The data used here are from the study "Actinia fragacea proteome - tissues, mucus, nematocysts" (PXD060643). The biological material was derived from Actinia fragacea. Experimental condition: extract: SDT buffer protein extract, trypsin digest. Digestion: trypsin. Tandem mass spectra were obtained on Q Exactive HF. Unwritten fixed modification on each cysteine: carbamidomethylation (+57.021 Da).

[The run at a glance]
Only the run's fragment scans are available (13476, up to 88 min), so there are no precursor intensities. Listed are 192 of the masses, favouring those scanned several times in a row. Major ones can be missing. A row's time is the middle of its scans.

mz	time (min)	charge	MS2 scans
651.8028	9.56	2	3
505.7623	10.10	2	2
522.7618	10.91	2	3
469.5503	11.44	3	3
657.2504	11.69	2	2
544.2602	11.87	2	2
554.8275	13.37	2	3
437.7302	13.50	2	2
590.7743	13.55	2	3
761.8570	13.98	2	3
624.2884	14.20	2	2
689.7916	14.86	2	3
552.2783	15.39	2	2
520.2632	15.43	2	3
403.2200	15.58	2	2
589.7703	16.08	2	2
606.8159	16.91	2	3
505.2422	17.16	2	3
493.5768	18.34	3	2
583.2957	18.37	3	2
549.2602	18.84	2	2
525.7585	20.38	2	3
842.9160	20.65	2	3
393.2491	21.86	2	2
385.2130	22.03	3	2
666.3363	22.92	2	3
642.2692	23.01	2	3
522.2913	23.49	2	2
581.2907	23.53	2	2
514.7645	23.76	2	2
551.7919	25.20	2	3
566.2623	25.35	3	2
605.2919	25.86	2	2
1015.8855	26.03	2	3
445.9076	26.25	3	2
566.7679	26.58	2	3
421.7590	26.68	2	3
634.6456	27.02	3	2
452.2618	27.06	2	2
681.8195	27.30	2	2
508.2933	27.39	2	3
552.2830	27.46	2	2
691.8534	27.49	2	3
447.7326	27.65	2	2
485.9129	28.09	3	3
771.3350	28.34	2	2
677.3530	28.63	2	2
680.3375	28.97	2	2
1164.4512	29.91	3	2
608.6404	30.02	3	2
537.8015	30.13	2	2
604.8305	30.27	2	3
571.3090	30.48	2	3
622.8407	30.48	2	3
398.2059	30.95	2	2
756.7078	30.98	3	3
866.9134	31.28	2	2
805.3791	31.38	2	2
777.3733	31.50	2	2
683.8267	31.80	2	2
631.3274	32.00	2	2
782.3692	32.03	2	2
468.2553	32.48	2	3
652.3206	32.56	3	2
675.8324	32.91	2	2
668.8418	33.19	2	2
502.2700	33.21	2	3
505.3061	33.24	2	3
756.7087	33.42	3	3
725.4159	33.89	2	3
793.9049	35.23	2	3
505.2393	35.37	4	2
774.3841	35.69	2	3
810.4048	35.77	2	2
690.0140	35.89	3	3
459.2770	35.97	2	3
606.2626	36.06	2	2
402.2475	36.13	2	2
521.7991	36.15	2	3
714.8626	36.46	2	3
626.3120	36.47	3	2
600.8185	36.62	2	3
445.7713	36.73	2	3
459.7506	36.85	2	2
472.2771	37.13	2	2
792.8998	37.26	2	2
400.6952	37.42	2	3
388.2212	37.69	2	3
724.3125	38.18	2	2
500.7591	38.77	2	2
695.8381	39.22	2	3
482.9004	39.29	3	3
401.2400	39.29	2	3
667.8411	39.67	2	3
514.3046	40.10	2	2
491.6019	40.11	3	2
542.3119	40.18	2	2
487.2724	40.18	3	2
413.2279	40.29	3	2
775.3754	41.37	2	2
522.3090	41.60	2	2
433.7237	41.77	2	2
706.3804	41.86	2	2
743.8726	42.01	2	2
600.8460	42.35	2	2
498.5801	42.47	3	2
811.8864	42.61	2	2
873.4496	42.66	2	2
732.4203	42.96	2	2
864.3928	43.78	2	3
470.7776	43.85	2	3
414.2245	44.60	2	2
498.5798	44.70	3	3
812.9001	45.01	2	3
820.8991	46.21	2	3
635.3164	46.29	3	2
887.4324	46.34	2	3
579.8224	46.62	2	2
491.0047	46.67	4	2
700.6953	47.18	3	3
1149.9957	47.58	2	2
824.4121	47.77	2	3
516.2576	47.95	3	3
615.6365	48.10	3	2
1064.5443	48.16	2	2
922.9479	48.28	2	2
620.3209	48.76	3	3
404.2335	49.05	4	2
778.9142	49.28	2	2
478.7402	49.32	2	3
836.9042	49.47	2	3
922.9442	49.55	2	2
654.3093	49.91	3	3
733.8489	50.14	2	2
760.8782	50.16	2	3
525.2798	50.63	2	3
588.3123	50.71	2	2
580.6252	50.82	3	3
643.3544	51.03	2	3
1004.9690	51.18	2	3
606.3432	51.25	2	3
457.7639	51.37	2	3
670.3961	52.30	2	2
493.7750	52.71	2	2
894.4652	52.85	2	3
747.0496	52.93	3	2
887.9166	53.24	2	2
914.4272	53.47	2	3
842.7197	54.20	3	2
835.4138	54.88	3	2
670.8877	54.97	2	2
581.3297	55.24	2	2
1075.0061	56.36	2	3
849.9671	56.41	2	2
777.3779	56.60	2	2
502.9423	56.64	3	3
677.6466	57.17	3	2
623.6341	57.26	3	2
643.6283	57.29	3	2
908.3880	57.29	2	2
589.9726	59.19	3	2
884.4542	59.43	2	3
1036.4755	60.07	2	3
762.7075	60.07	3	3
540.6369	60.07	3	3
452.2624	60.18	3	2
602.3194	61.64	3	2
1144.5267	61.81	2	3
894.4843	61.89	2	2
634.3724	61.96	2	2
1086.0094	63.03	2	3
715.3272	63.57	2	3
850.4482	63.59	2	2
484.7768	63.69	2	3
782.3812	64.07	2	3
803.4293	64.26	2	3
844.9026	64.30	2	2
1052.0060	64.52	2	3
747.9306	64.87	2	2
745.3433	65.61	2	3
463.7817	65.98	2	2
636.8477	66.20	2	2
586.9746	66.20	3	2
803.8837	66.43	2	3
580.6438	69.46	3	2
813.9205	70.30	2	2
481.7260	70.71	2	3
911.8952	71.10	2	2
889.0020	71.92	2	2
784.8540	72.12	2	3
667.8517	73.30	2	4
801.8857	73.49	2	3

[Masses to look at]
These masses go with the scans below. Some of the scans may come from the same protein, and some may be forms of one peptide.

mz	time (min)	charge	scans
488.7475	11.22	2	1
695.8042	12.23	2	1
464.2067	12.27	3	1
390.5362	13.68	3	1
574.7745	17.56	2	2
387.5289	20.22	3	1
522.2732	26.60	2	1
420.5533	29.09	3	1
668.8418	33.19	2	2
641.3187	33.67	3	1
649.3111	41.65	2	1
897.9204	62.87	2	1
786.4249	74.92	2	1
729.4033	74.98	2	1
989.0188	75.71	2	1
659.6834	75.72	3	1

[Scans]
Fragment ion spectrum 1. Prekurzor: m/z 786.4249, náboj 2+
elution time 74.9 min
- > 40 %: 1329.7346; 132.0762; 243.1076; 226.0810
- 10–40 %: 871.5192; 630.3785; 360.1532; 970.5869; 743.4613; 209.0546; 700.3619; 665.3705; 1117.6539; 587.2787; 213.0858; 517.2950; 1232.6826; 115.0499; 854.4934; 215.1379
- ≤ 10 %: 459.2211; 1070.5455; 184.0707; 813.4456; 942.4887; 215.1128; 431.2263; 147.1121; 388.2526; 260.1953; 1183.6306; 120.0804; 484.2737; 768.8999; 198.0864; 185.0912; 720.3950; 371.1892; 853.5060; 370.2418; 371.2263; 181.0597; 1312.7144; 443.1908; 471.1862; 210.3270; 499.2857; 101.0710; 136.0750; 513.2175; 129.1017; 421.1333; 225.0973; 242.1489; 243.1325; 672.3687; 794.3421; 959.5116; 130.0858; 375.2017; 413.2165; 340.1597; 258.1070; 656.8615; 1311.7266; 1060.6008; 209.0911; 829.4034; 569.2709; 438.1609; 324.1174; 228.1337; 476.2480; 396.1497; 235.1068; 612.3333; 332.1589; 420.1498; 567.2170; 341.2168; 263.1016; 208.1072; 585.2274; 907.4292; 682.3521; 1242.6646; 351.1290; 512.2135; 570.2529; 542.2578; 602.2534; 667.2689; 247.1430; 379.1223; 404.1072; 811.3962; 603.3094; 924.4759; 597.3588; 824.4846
Labelled peaks: y1 = 147.11, y2 = 260.20, y3 = 388.25, y4 = 517.30, y5 = 630.38, y6 = 743.46, y7 = 871.52, y8 = 970.59, y9 = 1117.65, y10 = 1232.68, y11 = 1329.73, y11²⁺ = 665.37, b2 = 243.11, b3 = 340.16, b5 = 602.25, y1-H2O = 129.10, y1-NH3 = 130.09, y3-H2O = 370.24, y3-NH3 = 371.23, y4-H2O = 499.29, y7-H2O = 853.51, y7-NH3 = 854.49, y11-H2O = 1311.73, y11-NH3 = 1312.71, y11-NH3²⁺ = 656.86, y12-H2O²⁺ = 720.40, b2-H2O = 225.10, b2-NH3 = 226.08, b4-NH3 = 438.16, b5-NH3 = 585.23, a2 = 215.11, int(PD-CO) = 185.09, int(PD) = 213.09, int(LE-CO) = 215.14, int(VQ) = 228.13, int(DF-CO) = 235.11, int(QI) = 242.15, int(LE) = 243.13, int(FV) = 247.14, int(EQ) = 258.11, int(DF) = 263.10, int(VQI) = 341.22, int(PDF) = 360.15, int(LEQ) = 371.19, int(FVQ) = 375.20, int(PDFV) = 459.22, int(QILE) = 484.27, int(PDFVQ) = 587.28, int(PDFVQI) = 700.36, imm. Q = 101.07, imm. F = 120.08
Possible identities: {"NQPDFVQILEQLK": 0.99}

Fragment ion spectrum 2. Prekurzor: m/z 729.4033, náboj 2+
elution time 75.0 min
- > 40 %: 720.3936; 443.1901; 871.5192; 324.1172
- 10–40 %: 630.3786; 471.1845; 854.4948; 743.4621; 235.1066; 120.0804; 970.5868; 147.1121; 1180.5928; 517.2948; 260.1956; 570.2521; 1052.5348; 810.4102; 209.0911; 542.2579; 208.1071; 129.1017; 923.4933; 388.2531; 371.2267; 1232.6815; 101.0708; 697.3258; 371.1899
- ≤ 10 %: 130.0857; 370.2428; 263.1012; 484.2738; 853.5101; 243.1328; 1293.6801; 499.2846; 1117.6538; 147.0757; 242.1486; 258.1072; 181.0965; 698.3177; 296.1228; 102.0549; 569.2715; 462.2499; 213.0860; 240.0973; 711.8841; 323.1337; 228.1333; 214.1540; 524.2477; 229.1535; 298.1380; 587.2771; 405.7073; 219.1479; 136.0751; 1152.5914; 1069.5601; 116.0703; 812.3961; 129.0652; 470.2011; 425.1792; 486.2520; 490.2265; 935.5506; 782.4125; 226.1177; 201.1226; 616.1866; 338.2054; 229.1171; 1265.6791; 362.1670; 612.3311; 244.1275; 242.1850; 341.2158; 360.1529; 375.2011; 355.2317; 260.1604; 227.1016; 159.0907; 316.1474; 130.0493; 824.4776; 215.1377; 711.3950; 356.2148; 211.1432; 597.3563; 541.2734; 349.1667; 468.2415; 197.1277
Relative to scan 1, this peptide measures about 114.04 Da lighter. Recurring here: scan 1's y3, y4, y5, y6, y7, y8, y9 and y10. Shifted by that mass: that scan's b3 to 226.12 (b2 here).
Labelled peaks: y1 = 147.11, y2 = 260.20, y3 = 388.25, y4 = 517.29, y5 = 630.38, y6 = 743.46, y7 = 871.52, y8 = 970.59, y9 = 1117.65, y10 = 1232.68, b2 = 226.12, b5 = 587.28, y1-H2O = 129.10, y1-NH3 = 130.09, y2-H2O = 242.19, y3-H2O = 370.24, y3-NH3 = 371.23, y4-H2O = 499.28, y7-H2O = 853.51, y7-NH3 = 854.49, b2-H2O = 208.11, b2-NH3 = 209.09, b3-H2O = 323.13, b3-NH3 = 324.12, b4-H2O = 470.20, b4-NH3 = 471.18, b5-H2O = 569.27, b5-NH3 = 570.25, b6-H2O = 697.33, b7-H2O = 810.41, b8-H2O = 923.49, b9-H2O = 1052.53, b10-H2O = 1180.59, b11-H2O = 1293.68, a1 = 101.07, precursor-H2O²⁺ = 720.39, int(PD) = 213.09, int(QI-CO) = 214.15, int(LE-CO) = 215.14, int(VQ) = 228.13, int(DF-CO) = 235.11, int(EQ-H2O) = 240.10, int(QI) = 242.15, int(LE) = 243.13, int(EQ) = 258.11, int(DF) = 263.10, int(ILE-H2O) = 338.21, int(VQI) = 341.22, int(QIL) = 355.23, int(ILE) = 356.21, int(PDF) = 360.15, int(DFV) = 362.17, int(LEQ) = 371.19, int(FVQ) = 375.20, int(QILE) = 484.27, int(DFVQ) = 490.23, imm. E = 102.05, imm. F = 120.08
Possible identities: {"QPDFVQILEQLK": 0.99}

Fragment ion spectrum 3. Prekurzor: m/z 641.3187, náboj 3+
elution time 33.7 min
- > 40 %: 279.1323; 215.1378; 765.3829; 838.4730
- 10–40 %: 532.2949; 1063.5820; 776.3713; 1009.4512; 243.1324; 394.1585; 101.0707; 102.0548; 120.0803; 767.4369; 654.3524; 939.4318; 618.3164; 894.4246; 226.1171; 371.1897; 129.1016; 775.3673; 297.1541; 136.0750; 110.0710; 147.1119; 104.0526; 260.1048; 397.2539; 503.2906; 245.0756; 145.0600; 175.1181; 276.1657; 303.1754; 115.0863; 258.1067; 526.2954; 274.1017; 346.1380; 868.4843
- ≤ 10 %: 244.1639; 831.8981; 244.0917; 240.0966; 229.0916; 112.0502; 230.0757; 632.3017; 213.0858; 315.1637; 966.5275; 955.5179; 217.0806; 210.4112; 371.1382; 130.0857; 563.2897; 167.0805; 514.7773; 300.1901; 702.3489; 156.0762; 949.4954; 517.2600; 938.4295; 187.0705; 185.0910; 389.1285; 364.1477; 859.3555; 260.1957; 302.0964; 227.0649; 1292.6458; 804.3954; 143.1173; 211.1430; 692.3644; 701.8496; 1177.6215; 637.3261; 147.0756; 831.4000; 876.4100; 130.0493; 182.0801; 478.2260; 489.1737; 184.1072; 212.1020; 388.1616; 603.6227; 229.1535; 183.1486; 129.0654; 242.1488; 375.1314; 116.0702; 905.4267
Labelled peaks: y1 = 147.11, y2 = 260.20, y3 = 397.25, y4 = 526.30, y5 = 654.35, y6 = 767.44, y7 = 838.47, y8 = 966.53, y9 = 1063.58, y9²⁺ = 532.29, y10 = 1177.62, y11 = 1292.65, y13²⁺ = 776.37, y15³⁺ = 603.62, b2 = 243.13, b3 = 371.19, b7 = 859.36, y1-H2O = 129.10, y1-NH3 = 130.09, y5-NH3 = 637.33, y8-NH3 = 949.50, y12-H2O²⁺ = 701.85, y12-NH3²⁺ = 702.35, y14-H2O²⁺ = 831.40, y14-NH3²⁺ = 831.90, a2 = 215.14, int(PQA) = 297.15, int(MQD) = 375.13, int(QMQ) = 388.16, int(MQDN) = 489.17, imm. Q = 101.07, imm. E = 102.05, imm. M = 104.05, imm. H = 110.07
Possible identities: {"IEQMQDNPQAIQEHLK": 0.99}

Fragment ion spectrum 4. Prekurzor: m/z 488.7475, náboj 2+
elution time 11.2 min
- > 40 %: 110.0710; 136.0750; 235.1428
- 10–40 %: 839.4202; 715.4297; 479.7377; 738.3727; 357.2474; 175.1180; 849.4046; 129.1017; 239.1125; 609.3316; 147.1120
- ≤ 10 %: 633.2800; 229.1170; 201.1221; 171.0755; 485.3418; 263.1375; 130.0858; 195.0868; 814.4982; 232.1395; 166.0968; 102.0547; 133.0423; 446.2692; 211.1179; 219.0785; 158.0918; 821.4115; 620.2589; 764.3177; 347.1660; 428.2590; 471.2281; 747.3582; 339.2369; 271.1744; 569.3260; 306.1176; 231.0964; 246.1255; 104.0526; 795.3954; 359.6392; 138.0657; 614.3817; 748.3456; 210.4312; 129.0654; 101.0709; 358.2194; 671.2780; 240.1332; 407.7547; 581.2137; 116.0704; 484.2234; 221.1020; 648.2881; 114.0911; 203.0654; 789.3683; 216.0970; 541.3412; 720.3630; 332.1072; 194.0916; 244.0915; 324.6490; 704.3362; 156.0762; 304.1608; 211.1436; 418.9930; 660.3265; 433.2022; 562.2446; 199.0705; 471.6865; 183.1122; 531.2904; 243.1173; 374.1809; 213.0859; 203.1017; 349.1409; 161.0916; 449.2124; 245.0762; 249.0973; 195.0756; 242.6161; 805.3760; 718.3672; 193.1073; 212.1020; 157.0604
Labelled peaks: y1 = 175.12, y4 = 446.27, y5 = 609.33, y6 = 738.37, y7 = 839.42, b2 = 239.11, y1-NH3 = 158.09, y2-NH3 = 271.17, y4-H2O = 428.26, y6-H2O = 720.36, y7-H2O = 821.41, b2-H2O = 221.10, b6-H2O = 671.28, a2 = 211.12, precursor-H2O²⁺ = 479.74, int(TE-CO) = 203.10, int(TE-H2O) = 213.09, int(TE) = 231.10, imm. E = 102.05, imm. H = 110.07, imm. Y = 136.08
Possible identities: {"HTEYSALR": 0.99}

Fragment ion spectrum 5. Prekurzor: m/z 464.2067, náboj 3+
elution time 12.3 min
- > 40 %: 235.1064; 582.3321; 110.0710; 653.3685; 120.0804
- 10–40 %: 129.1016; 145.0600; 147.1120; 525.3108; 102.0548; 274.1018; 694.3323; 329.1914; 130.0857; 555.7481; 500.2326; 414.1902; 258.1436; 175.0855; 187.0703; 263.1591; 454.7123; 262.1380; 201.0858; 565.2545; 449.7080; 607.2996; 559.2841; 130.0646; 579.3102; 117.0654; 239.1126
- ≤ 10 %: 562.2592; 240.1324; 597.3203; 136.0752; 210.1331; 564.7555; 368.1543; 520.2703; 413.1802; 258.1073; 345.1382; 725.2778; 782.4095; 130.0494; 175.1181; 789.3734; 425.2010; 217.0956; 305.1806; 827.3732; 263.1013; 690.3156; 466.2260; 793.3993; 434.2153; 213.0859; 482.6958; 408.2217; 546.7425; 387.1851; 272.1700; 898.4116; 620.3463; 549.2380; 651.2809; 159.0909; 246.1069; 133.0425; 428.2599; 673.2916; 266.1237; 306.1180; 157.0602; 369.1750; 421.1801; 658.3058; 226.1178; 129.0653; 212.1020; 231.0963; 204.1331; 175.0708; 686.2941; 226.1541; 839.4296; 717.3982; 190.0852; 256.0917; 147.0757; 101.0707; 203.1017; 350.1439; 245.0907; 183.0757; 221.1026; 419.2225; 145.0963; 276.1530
Labelled peaks: y1 = 147.11, y2 = 262.14, y3 = 425.20, y4 = 562.26, y5 = 690.32, y6 = 827.37, y6²⁺ = 414.19, y7 = 898.41, y7²⁺ = 449.71, y8²⁺ = 500.23, y9²⁺ = 564.76, b2 = 263.10, y1-H2O = 129.10, y1-NH3 = 130.09, y5-NH3 = 673.29, y9-H2O²⁺ = 555.75, b2-H2O = 245.09, a2 = 235.11, imm. Q = 101.07, imm. E = 102.05, imm. H = 110.07, imm. F = 120.08, imm. Y = 136.08, y9²⁺ M+1 = 565.25
Possible identities: {"DFETAHQHYDK": 0.99}
Further peaks fit a co-eluting peptide: EKEPLVSSTNTGK/3 at m/z 463.91, with y2 = 204.13, b2 = 258.14, y3 = 305.18, b3 = 387.19, y4 = 419.22, y5 = 520.27, b5 = 597.32, y6 = 607.30, y7 = 694.33, y8 = 793.40

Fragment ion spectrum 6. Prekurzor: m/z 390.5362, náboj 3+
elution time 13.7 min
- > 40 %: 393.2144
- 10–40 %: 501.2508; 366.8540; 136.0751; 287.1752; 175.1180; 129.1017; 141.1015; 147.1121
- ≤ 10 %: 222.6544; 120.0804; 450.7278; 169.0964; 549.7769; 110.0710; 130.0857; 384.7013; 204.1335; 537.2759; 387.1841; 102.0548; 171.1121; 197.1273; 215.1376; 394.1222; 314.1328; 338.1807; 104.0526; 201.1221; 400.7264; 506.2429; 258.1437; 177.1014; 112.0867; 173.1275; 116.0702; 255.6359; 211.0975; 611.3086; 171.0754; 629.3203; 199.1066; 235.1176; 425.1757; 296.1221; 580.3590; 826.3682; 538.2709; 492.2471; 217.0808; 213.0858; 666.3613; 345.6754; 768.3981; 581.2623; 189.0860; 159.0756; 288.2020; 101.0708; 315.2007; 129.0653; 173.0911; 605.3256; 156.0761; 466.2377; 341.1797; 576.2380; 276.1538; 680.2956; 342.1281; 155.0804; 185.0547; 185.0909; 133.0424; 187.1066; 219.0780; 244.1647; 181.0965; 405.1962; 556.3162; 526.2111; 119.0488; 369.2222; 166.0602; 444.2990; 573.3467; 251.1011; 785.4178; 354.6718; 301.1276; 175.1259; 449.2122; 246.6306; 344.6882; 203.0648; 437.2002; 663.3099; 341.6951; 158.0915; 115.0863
Labelled peaks: y1 = 175.12, y3 = 444.30, y3²⁺ = 222.65, y4 = 573.35, y4²⁺ = 287.18, y5²⁺ = 344.69, y6 = 785.42, y6²⁺ = 393.21, y7²⁺ = 450.73, y8²⁺ = 501.25, y9²⁺ = 549.78, y9³⁺ = 366.85, b2 = 169.10, y1-NH3 = 158.09, y4-NH3 = 556.32, y6-NH3 = 768.40, y6-NH3²⁺ = 384.70, y8-H2O²⁺ = 492.25, a2 = 141.10, int(PT-CO) = 171.11, int(PT-H2O) = 181.10, int(DP-CO) = 185.09, int(TD-CO) = 189.09, int(PT) = 199.11, int(DP) = 213.09, int(TD) = 217.08, int(PTD-H2O) = 296.12, int(PTD) = 314.13, int(PDE) = 342.13, int(PTDPD) = 526.21, int(PDEIR) = 611.31, imm. E = 102.05, imm. R-NH3 = 112.09
Possible identities: {"APTDPDEIRR": 0.99}

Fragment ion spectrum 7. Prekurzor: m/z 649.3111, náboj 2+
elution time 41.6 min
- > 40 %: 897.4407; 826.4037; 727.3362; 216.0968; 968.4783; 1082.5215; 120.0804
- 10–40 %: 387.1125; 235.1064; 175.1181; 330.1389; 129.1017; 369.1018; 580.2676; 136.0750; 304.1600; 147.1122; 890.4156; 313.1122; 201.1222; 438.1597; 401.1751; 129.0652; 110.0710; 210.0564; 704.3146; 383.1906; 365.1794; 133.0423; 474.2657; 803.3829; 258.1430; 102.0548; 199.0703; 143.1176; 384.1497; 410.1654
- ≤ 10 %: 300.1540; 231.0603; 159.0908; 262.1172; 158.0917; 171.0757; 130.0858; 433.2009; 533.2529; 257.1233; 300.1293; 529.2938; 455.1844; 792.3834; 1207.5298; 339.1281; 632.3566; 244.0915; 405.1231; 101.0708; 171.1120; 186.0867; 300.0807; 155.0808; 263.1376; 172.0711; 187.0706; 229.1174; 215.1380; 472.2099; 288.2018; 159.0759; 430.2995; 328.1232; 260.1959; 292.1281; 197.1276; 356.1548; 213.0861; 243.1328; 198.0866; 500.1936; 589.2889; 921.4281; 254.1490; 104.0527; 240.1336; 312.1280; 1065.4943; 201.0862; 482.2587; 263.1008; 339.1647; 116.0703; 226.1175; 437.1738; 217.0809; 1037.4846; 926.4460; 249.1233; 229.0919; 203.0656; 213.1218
Labelled peaks: y1 = 175.12, y2 = 304.16, y3 = 433.20, y4 = 580.27, y5 = 727.34, y6 = 826.40, y7 = 897.44, y8 = 968.48, y9 = 1082.52, b2 = 216.10, b3 = 330.14, b4 = 401.18, b5 = 472.21, y1-NH3 = 158.09, y9-NH3 = 1065.49, y9-NH3²⁺ = 533.25, b2-H2O = 198.09, b2-NH3 = 199.07, b3-H2O = 312.13, b3-NH3 = 313.11, b4-NH3 = 384.15, b5-NH3 = 455.18, int(AV-CO) = 143.12, int(AV) = 171.11, int(NA) = 186.09, int(NN) = 229.09, int(NAA) = 257.12, int(NNA) = 300.13, imm. E = 102.05, imm. F = 120.08
Possible identities: {"TNNAAVFFEER": 0.99}

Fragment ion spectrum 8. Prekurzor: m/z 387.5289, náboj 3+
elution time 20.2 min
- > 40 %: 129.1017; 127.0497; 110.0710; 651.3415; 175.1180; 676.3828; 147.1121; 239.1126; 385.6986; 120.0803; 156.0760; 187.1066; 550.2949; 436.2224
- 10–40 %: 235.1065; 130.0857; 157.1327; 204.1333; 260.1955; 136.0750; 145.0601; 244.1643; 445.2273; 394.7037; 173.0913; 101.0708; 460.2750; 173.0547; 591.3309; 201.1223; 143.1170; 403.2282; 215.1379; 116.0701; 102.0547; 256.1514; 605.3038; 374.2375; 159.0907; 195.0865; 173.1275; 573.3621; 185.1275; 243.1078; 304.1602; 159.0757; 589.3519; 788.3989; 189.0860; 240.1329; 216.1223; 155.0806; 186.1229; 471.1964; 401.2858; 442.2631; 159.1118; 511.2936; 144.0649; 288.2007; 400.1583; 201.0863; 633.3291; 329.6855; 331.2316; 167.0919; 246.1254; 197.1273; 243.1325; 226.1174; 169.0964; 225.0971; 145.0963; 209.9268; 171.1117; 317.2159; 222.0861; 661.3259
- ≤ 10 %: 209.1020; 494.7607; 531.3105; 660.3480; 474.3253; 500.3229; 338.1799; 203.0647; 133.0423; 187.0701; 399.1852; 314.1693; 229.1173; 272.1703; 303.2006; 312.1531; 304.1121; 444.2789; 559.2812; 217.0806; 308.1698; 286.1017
Labelled peaks: y1 = 175.12, y2 = 304.16, y3 = 403.23, y4 = 550.29, y5 = 651.34, y6 = 788.40, y6²⁺ = 394.70, y7²⁺ = 445.23, y8²⁺ = 494.76, b2 = 173.05, y5-H2O = 633.33, y6-H2O²⁺ = 385.70, y7-H2O²⁺ = 436.22, a2 = 145.06, int(VTH) = 338.18, imm. E = 102.05, imm. H = 110.07, imm. F = 120.08
Possible identities: {"GDVTHTFVER": 0.99}

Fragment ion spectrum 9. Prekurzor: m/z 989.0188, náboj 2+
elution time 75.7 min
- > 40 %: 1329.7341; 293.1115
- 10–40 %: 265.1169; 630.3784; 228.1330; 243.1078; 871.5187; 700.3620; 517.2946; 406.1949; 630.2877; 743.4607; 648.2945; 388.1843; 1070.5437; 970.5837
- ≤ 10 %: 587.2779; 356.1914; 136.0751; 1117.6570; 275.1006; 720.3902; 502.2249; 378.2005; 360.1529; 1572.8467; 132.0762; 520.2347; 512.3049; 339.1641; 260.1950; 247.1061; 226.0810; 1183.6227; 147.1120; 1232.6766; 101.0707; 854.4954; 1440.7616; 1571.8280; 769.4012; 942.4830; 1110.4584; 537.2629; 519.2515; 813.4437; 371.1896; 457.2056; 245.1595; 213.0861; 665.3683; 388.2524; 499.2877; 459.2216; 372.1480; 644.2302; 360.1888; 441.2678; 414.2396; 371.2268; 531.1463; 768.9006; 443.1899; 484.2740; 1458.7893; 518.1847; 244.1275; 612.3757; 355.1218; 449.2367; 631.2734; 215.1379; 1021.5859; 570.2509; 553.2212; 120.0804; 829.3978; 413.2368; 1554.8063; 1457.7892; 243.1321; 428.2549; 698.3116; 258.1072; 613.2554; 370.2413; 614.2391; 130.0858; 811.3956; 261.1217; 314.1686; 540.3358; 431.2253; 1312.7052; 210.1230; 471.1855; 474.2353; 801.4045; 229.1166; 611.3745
Relative to scan 1, this peptide measures about 405.19 Da heavier. Recurring here: scan 1's y5, y6, y7, y8, y9, y10, y11 and y11²⁺. Moved by the same mass: scan 1's b2 to 648.29 (b5 here).
Labelled peaks: y1 = 147.11, y2 = 260.20, y3 = 388.25, y4 = 517.29, y5 = 630.38, y6 = 743.46, y7 = 871.52, y8 = 970.58, y9 = 1117.66, y10 = 1232.68, y11 = 1329.73, y11²⁺ = 665.37, y12 = 1457.79, y13 = 1571.83, b2 = 293.11, b3 = 406.19, b4 = 520.23, b5 = 648.29, y1-NH3 = 130.09, y3-H2O = 370.24, y3-NH3 = 371.23, y4-H2O = 499.29, y7-NH3 = 854.50, y11-NH3 = 1312.71, y12-NH3 = 1440.76, y12-H2O²⁺ = 720.39, y13-NH3 = 1554.81, b2-H2O = 275.10, b3-H2O = 388.18, b4-H2O = 502.22, b5-H2O = 630.29, b5-NH3 = 631.27, a2 = 265.12, a3 = 378.20, int(PD) = 213.09, int(LE-CO) = 215.14, int(LN) = 228.13, int(NQ) = 243.11, int(LE) = 243.13, int(EQ) = 258.11, int(LNQ) = 356.19, int(PDF) = 360.15, int(LEQ) = 371.19, int(PDFV) = 459.22, int(QILE) = 484.27, int(YLNQ) = 519.25, int(PDFVQ) = 587.28, int(PDFVQI) = 700.36, imm. Q = 101.07, imm. F = 120.08, imm. Y = 136.08, y12 M+1 = 1458.79
Possible identities: {"EYLNQPDFVQILEQLK": 0.99}

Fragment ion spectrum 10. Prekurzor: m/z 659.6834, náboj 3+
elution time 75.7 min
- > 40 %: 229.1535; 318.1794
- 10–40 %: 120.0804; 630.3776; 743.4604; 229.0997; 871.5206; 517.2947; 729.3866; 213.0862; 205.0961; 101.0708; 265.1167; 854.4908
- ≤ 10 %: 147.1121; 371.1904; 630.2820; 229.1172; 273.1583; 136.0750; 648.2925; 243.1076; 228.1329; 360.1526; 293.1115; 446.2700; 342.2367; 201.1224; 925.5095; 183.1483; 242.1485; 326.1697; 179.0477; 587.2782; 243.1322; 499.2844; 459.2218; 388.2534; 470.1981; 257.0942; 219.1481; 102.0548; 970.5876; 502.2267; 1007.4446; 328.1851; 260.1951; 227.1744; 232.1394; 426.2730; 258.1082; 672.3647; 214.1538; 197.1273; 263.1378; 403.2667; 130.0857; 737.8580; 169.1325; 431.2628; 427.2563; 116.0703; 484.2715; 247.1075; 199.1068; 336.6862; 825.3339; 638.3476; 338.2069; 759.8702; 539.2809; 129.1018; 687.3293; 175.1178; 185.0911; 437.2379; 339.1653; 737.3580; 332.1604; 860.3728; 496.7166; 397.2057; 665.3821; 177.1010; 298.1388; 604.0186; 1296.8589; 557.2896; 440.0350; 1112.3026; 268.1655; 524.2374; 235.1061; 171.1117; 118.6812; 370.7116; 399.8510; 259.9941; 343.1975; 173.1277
The same neutral mass as scan 9, at another charge and at about the same time. Recurring here: scan 9's y1, y2, y3, y4, y5, y6, y7 and y8.
Labelled peaks: y1 = 147.11, y2 = 260.20, y3 = 388.25, y4 = 517.29, y5 = 630.38, y6 = 743.46, y7 = 871.52, y8 = 970.59, b2 = 293.11, b5 = 648.29, b7 = 860.37, b8 = 1007.44, y1-H2O = 129.10, y1-NH3 = 130.09, y4-H2O = 499.28, y7-NH3 = 854.49, y7-H2O²⁺ = 427.26, b4-H2O = 502.23, b5-H2O = 630.28, a1 = 102.05, a2 = 265.12, int(PDF) = 360.15, int(LEQ) = 371.19, int(PDFV) = 459.22, int(QILE) = 484.27, int(PDFVQ) = 587.28, imm. Q = 101.07, imm. F = 120.08, imm. Y = 136.08
Possible identities: {"EYLNQPDFVQILEQLK": 0.99}

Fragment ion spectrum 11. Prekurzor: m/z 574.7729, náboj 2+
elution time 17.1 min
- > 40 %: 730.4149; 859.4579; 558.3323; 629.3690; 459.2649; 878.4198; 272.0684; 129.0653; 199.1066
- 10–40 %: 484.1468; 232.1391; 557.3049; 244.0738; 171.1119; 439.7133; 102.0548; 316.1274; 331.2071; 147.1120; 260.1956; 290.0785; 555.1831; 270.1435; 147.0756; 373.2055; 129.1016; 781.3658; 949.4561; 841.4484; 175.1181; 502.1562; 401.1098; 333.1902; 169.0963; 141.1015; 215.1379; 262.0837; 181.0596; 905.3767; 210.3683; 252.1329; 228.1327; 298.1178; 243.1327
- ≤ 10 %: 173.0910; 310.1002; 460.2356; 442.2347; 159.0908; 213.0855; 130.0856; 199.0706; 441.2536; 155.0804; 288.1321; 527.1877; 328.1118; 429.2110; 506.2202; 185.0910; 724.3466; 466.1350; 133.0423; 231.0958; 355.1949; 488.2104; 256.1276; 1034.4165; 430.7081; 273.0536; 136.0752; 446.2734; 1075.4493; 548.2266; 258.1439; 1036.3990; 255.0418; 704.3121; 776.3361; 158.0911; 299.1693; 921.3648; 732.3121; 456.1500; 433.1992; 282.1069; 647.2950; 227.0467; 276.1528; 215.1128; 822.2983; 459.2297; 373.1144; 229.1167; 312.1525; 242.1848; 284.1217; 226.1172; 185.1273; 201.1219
Labelled peaks: y1 = 175.12, y2 = 232.14, y3 = 331.21, y4 = 459.26, y5 = 558.33, y6 = 629.37, y7 = 730.41, y8 = 859.46, b2 = 290.08, y1-NH3 = 158.09, y2-NH3 = 215.11, y4-H2O = 441.25, y4-NH3 = 442.23, y8-H2O = 841.45, b2-H2O = 272.07, b3-H2O = 401.11, b4-H2O = 502.16, a1 = 102.05, a2 = 262.08, int(TA-H2O) = 155.08, int(AV) = 171.11, int(TA) = 173.09, int(ET-H2O) = 213.09, int(VQ) = 228.13, int(ET) = 231.10, int(AVQ) = 299.17, imm. C(cam) = 133.04
Possible identities: {"ECETAVQVGR": 0.99}
Further peaks fit a co-eluting peptide: TPAPGTYSPEK/2 at m/z 574.29, with y1 = 147.11, b2 = 199.11, b3 = 270.14, y2 = 276.15, y3 = 373.21, y4 = 460.24, y6 = 724.35, y7 = 781.37, y8 = 878.42, y9 = 949.46

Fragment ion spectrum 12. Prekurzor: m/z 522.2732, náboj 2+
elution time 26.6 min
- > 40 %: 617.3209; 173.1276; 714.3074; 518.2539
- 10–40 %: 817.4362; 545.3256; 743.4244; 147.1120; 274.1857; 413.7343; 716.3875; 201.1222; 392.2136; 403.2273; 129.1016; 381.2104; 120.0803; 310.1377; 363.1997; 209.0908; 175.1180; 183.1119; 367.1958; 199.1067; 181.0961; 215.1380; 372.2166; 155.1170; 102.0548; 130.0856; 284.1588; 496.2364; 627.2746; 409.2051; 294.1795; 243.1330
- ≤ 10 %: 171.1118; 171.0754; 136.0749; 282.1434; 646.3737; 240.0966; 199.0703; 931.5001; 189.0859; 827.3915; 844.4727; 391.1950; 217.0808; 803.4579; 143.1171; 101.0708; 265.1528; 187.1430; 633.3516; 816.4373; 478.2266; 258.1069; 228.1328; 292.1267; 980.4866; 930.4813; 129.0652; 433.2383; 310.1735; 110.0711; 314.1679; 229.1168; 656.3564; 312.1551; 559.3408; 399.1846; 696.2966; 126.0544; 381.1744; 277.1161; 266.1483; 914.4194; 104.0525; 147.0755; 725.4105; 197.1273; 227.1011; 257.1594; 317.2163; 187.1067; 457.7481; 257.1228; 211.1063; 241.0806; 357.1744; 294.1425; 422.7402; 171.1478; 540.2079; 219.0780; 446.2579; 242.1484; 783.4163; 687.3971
Labelled peaks: y1 = 175.12, y2 = 274.19, y3 = 403.23, y4 = 518.25, y5 = 617.32, y6 = 716.39, y7 = 817.44, y8²⁺ = 457.75, b2 = 227.10, y2-NH3 = 257.16, b2-H2O = 209.09, b3-H2O = 310.14, b4-H2O = 409.21, a1 = 102.05, a2 = 199.11, int(VVD) = 314.17
Possible identities: {"EPTVVDEVR": 0.99}

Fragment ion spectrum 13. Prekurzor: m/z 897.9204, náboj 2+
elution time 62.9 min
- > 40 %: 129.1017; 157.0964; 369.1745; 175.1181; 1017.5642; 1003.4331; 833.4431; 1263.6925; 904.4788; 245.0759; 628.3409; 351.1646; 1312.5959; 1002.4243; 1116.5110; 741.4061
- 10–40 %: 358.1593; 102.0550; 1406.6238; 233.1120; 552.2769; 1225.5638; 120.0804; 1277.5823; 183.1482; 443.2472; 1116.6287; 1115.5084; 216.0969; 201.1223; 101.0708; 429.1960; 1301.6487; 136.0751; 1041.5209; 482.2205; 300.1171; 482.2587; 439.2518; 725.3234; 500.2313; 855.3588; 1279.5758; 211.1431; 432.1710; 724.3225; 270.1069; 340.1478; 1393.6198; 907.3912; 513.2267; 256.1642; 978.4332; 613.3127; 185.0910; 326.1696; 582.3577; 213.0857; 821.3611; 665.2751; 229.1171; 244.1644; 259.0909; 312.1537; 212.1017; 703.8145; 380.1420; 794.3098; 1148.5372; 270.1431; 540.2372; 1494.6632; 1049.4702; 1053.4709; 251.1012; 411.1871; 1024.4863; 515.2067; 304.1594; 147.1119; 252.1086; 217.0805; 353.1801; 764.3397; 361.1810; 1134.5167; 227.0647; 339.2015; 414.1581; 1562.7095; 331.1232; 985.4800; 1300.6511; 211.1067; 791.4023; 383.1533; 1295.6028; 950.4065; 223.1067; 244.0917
Labelled peaks: y2 = 233.11, y9 = 1053.47, y11 = 1295.60, b2 = 245.08, b3 = 358.16, b4 = 429.20, b5 = 500.23, b6 = 613.31, b9 = 985.48, b10 = 1148.54, b11 = 1277.58, b12 = 1406.62, b12²⁺ = 703.81, b14 = 1562.71, b2-H2O = 227.06, b3-H2O = 340.15, b4-H2O = 411.19, b5-H2O = 482.22, a1 = 102.06, a2 = 217.08, imm. Y = 136.08
Possible identities: {"EDLAALEKDYEEVGVD": 0.99}

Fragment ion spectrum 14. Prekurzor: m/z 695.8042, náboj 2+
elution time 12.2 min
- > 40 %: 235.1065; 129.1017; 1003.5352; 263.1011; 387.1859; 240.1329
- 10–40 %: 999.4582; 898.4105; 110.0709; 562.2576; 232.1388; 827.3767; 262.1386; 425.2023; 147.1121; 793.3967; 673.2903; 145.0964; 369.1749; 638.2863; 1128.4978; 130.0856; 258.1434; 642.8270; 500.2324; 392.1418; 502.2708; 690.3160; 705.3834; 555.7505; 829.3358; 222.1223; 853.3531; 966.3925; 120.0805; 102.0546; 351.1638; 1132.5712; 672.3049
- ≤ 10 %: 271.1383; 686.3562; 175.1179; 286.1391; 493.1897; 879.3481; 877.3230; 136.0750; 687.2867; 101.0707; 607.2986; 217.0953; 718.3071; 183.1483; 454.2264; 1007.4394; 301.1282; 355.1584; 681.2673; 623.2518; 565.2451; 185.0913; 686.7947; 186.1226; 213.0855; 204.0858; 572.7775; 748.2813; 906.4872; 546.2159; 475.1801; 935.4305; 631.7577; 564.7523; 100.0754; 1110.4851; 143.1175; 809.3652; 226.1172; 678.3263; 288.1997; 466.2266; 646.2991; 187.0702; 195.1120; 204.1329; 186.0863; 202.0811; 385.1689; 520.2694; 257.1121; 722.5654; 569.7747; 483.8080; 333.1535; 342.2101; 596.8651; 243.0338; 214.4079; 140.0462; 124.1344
Same neutral mass as scan 5, in a different charge state and at about the same time. Recurring here: scan 5's y2, y3, y4, y5, y6, y7, y8²⁺ and y9²⁺.
Labelled peaks: y1 = 147.11, y2 = 262.14, y3 = 425.20, y4 = 562.26, y5 = 690.32, y6 = 827.38, y7 = 898.41, y8 = 999.46, y8²⁺ = 500.23, y9 = 1128.50, y9²⁺ = 564.75, y10²⁺ = 638.29, b2 = 263.10, b3 = 392.14, b4 = 493.19, b7 = 829.34, b8 = 966.39, y1-H2O = 129.10, y1-NH3 = 130.09, y5-H2O = 672.30, y5-NH3 = 673.29, y6-H2O = 809.37, y9-H2O = 1110.49, y9-H2O²⁺ = 555.75, b4-H2O = 475.18, b5-H2O = 546.22, a2 = 235.11, precursor-H2O²⁺ = 686.79, precursor-NH3²⁺ = 687.29, int(HY) = 301.13, imm. Q = 101.07, imm. E = 102.05, imm. H = 110.07, imm. F = 120.08, imm. Y = 136.08
Possible identities: {"DFETAHQHYDK": 0.99}

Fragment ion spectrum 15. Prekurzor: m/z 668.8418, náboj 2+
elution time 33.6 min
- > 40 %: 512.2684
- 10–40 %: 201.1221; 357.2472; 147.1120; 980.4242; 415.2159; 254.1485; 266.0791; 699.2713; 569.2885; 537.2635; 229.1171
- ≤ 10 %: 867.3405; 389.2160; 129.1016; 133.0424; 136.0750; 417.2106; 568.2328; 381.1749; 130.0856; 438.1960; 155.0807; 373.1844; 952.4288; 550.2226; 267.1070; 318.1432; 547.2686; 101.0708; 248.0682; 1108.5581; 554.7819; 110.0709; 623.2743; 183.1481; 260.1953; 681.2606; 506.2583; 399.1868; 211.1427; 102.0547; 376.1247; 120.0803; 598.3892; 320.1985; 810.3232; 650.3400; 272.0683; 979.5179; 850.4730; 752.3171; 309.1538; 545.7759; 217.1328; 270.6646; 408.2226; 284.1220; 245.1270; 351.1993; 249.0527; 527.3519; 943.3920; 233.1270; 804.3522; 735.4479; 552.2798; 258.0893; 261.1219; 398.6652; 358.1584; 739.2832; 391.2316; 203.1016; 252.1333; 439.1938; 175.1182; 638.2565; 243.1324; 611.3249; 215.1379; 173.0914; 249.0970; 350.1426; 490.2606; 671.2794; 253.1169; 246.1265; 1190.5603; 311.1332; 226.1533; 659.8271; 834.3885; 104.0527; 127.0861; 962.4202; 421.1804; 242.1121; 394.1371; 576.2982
Labelled peaks: y1 = 147.11, y2 = 260.20, y3 = 357.25, y5 = 527.35, y6 = 598.39, y7 = 735.45, y8 = 850.47, y9 = 979.52, y9²⁺ = 490.26, y10 = 1108.56, y10²⁺ = 554.78, y11²⁺ = 611.32, b2 = 229.12, b3 = 358.16, b6 = 739.28, b7 = 810.32, b8 = 867.34, b9 = 980.42, b11 = 1190.56, y1-H2O = 129.10, y1-NH3 = 130.09, y10-H2O²⁺ = 545.78, b9-H2O = 962.42, a2 = 201.12, a9 = 952.43, precursor-H2O²⁺ = 659.83, imm. E = 102.05, imm. H = 110.07
Possible identities: {"DLEEDHAGIPLK": 0.99}

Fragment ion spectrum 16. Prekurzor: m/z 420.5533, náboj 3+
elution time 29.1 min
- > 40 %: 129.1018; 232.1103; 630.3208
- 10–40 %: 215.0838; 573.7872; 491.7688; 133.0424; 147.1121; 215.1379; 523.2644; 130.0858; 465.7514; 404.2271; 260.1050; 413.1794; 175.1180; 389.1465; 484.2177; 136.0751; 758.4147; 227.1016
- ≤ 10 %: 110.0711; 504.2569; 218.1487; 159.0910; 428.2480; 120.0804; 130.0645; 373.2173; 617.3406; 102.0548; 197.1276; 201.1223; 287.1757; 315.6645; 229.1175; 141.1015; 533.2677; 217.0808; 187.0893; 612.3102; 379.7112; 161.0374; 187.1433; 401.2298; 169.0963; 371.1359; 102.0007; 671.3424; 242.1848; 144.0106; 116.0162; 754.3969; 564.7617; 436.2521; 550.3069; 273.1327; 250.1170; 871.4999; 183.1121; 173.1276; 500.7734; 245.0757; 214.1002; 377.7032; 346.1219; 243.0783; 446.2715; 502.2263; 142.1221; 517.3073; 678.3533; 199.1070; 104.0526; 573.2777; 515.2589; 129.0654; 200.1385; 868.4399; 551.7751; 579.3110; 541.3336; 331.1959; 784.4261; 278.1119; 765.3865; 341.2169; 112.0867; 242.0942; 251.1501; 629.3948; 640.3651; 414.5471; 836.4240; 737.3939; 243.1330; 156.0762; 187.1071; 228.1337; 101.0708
Labelled peaks: y1 = 147.11, y2 = 218.15, y3 = 404.23, y4 = 533.27, y6 = 758.41, y6²⁺ = 379.71, y7 = 871.50, y7²⁺ = 436.25, y8²⁺ = 500.77, y9²⁺ = 550.31, b2 = 260.11, b3 = 389.15, b4 = 502.23, b5 = 630.32, b5²⁺ = 315.66, y1-H2O = 129.10, y1-NH3 = 130.09, y2-H2O = 200.14, y2-NH3 = 201.12, y4-H2O = 515.26, y8-H2O²⁺ = 491.77, b2-H2O = 242.09, b3-H2O = 371.14, b4-H2O = 484.22, b5-H2O = 612.31, a1 = 133.04, a2 = 232.11, precursor-H2O³⁺ = 414.55, int(PE-CO) = 199.11, int(EI-CO) = 215.14, int(PE) = 227.10, int(VE) = 229.12, int(IK) = 242.18, int(EI) = 243.13, int(PEW) = 413.18, imm. E = 102.05, imm. W = 159.09
Possible identities: {"CVEIKPEWAK": 0.99}

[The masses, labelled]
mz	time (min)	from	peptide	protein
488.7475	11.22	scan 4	HTEYSALR	4-hydroxyphenylpyruvate dioxygenase (A0A6P8H8F0)
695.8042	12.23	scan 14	DFETAHQHYDK	Stress-induced-phosphoprotein 1 (A0A6P8I070)
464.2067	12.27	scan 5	DFETAHQHYDK	Stress-induced-phosphoprotein 1 (A0A6P8I070)
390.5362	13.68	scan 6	APTDPDEIRR	Stress-induced-phosphoprotein 1 (A0A6P8I070)
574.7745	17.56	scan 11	ECETAVQVGR	Stress-induced-phosphoprotein 1 (A0A6P8I070)
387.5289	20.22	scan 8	GDVTHTFVER	4-hydroxyphenylpyruvate dioxygenase (A0A6P8H8F0)
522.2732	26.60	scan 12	EPTVVDEVR	Tubulin alpha chain (A0A6P8HZX0)
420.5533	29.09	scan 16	CVEIKPEWAK	Stress-induced-phosphoprotein 1 (A0A6P8I070)
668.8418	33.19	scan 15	DLEEDHAGIPLK	Translation elongation factor 2-like (A0A6P8HY58)
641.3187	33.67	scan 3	IEQMQDNPQAIQEHLK	Stress-induced-phosphoprotein 1 (A0A6P8I070)
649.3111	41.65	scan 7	TNNAAVFFEER	Stress-induced-phosphoprotein 1 (A0A6P8I070)
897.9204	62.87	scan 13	EDLAALEKDYEEVGVD	Tubulin alpha chain (A0A6P8HZX0)
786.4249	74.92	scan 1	NQPDFVQILEQLK	Stress-induced-phosphoprotein 1 (A0A6P8I070)
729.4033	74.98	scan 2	QPDFVQILEQLK	Stress-induced-phosphoprotein 1 (A0A6P8I070)
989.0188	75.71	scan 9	EYLNQPDFVQILEQLK	Stress-induced-phosphoprotein 1 (A0A6P8I070)
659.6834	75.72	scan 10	EYLNQPDFVQILEQLK	Stress-induced-phosphoprotein 1 (A0A6P8I070)

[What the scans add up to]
- Scans 1, 2, 3, 5, 6, 7, 9, 10, 11, 14 and 16: 9 peptides of Stress-induced-phosphoprotein 1 (LOC116296946, A0A6P8I070, Actinia tenebrosa). These scans cover residues 66-75, 147-162, 250-260, 273-283, 291-300, 487-496 and 517-532 of its 552 residues.
- Scans 4 and 8: 2 peptides of 4-hydroxyphenylpyruvate dioxygenase (LOC116288807, A0A6P8H8F0, Actinia tenebrosa). These scans cover residues 815-824 and 893-900 of its 1055 residues.
- Scans 12 and 13: 2 peptides of Tubulin alpha chain (LOC116296994, A0A6P8HZX0, Actinia tenebrosa). These scans cover residues 71-79 and 423-438 of its 451 residues.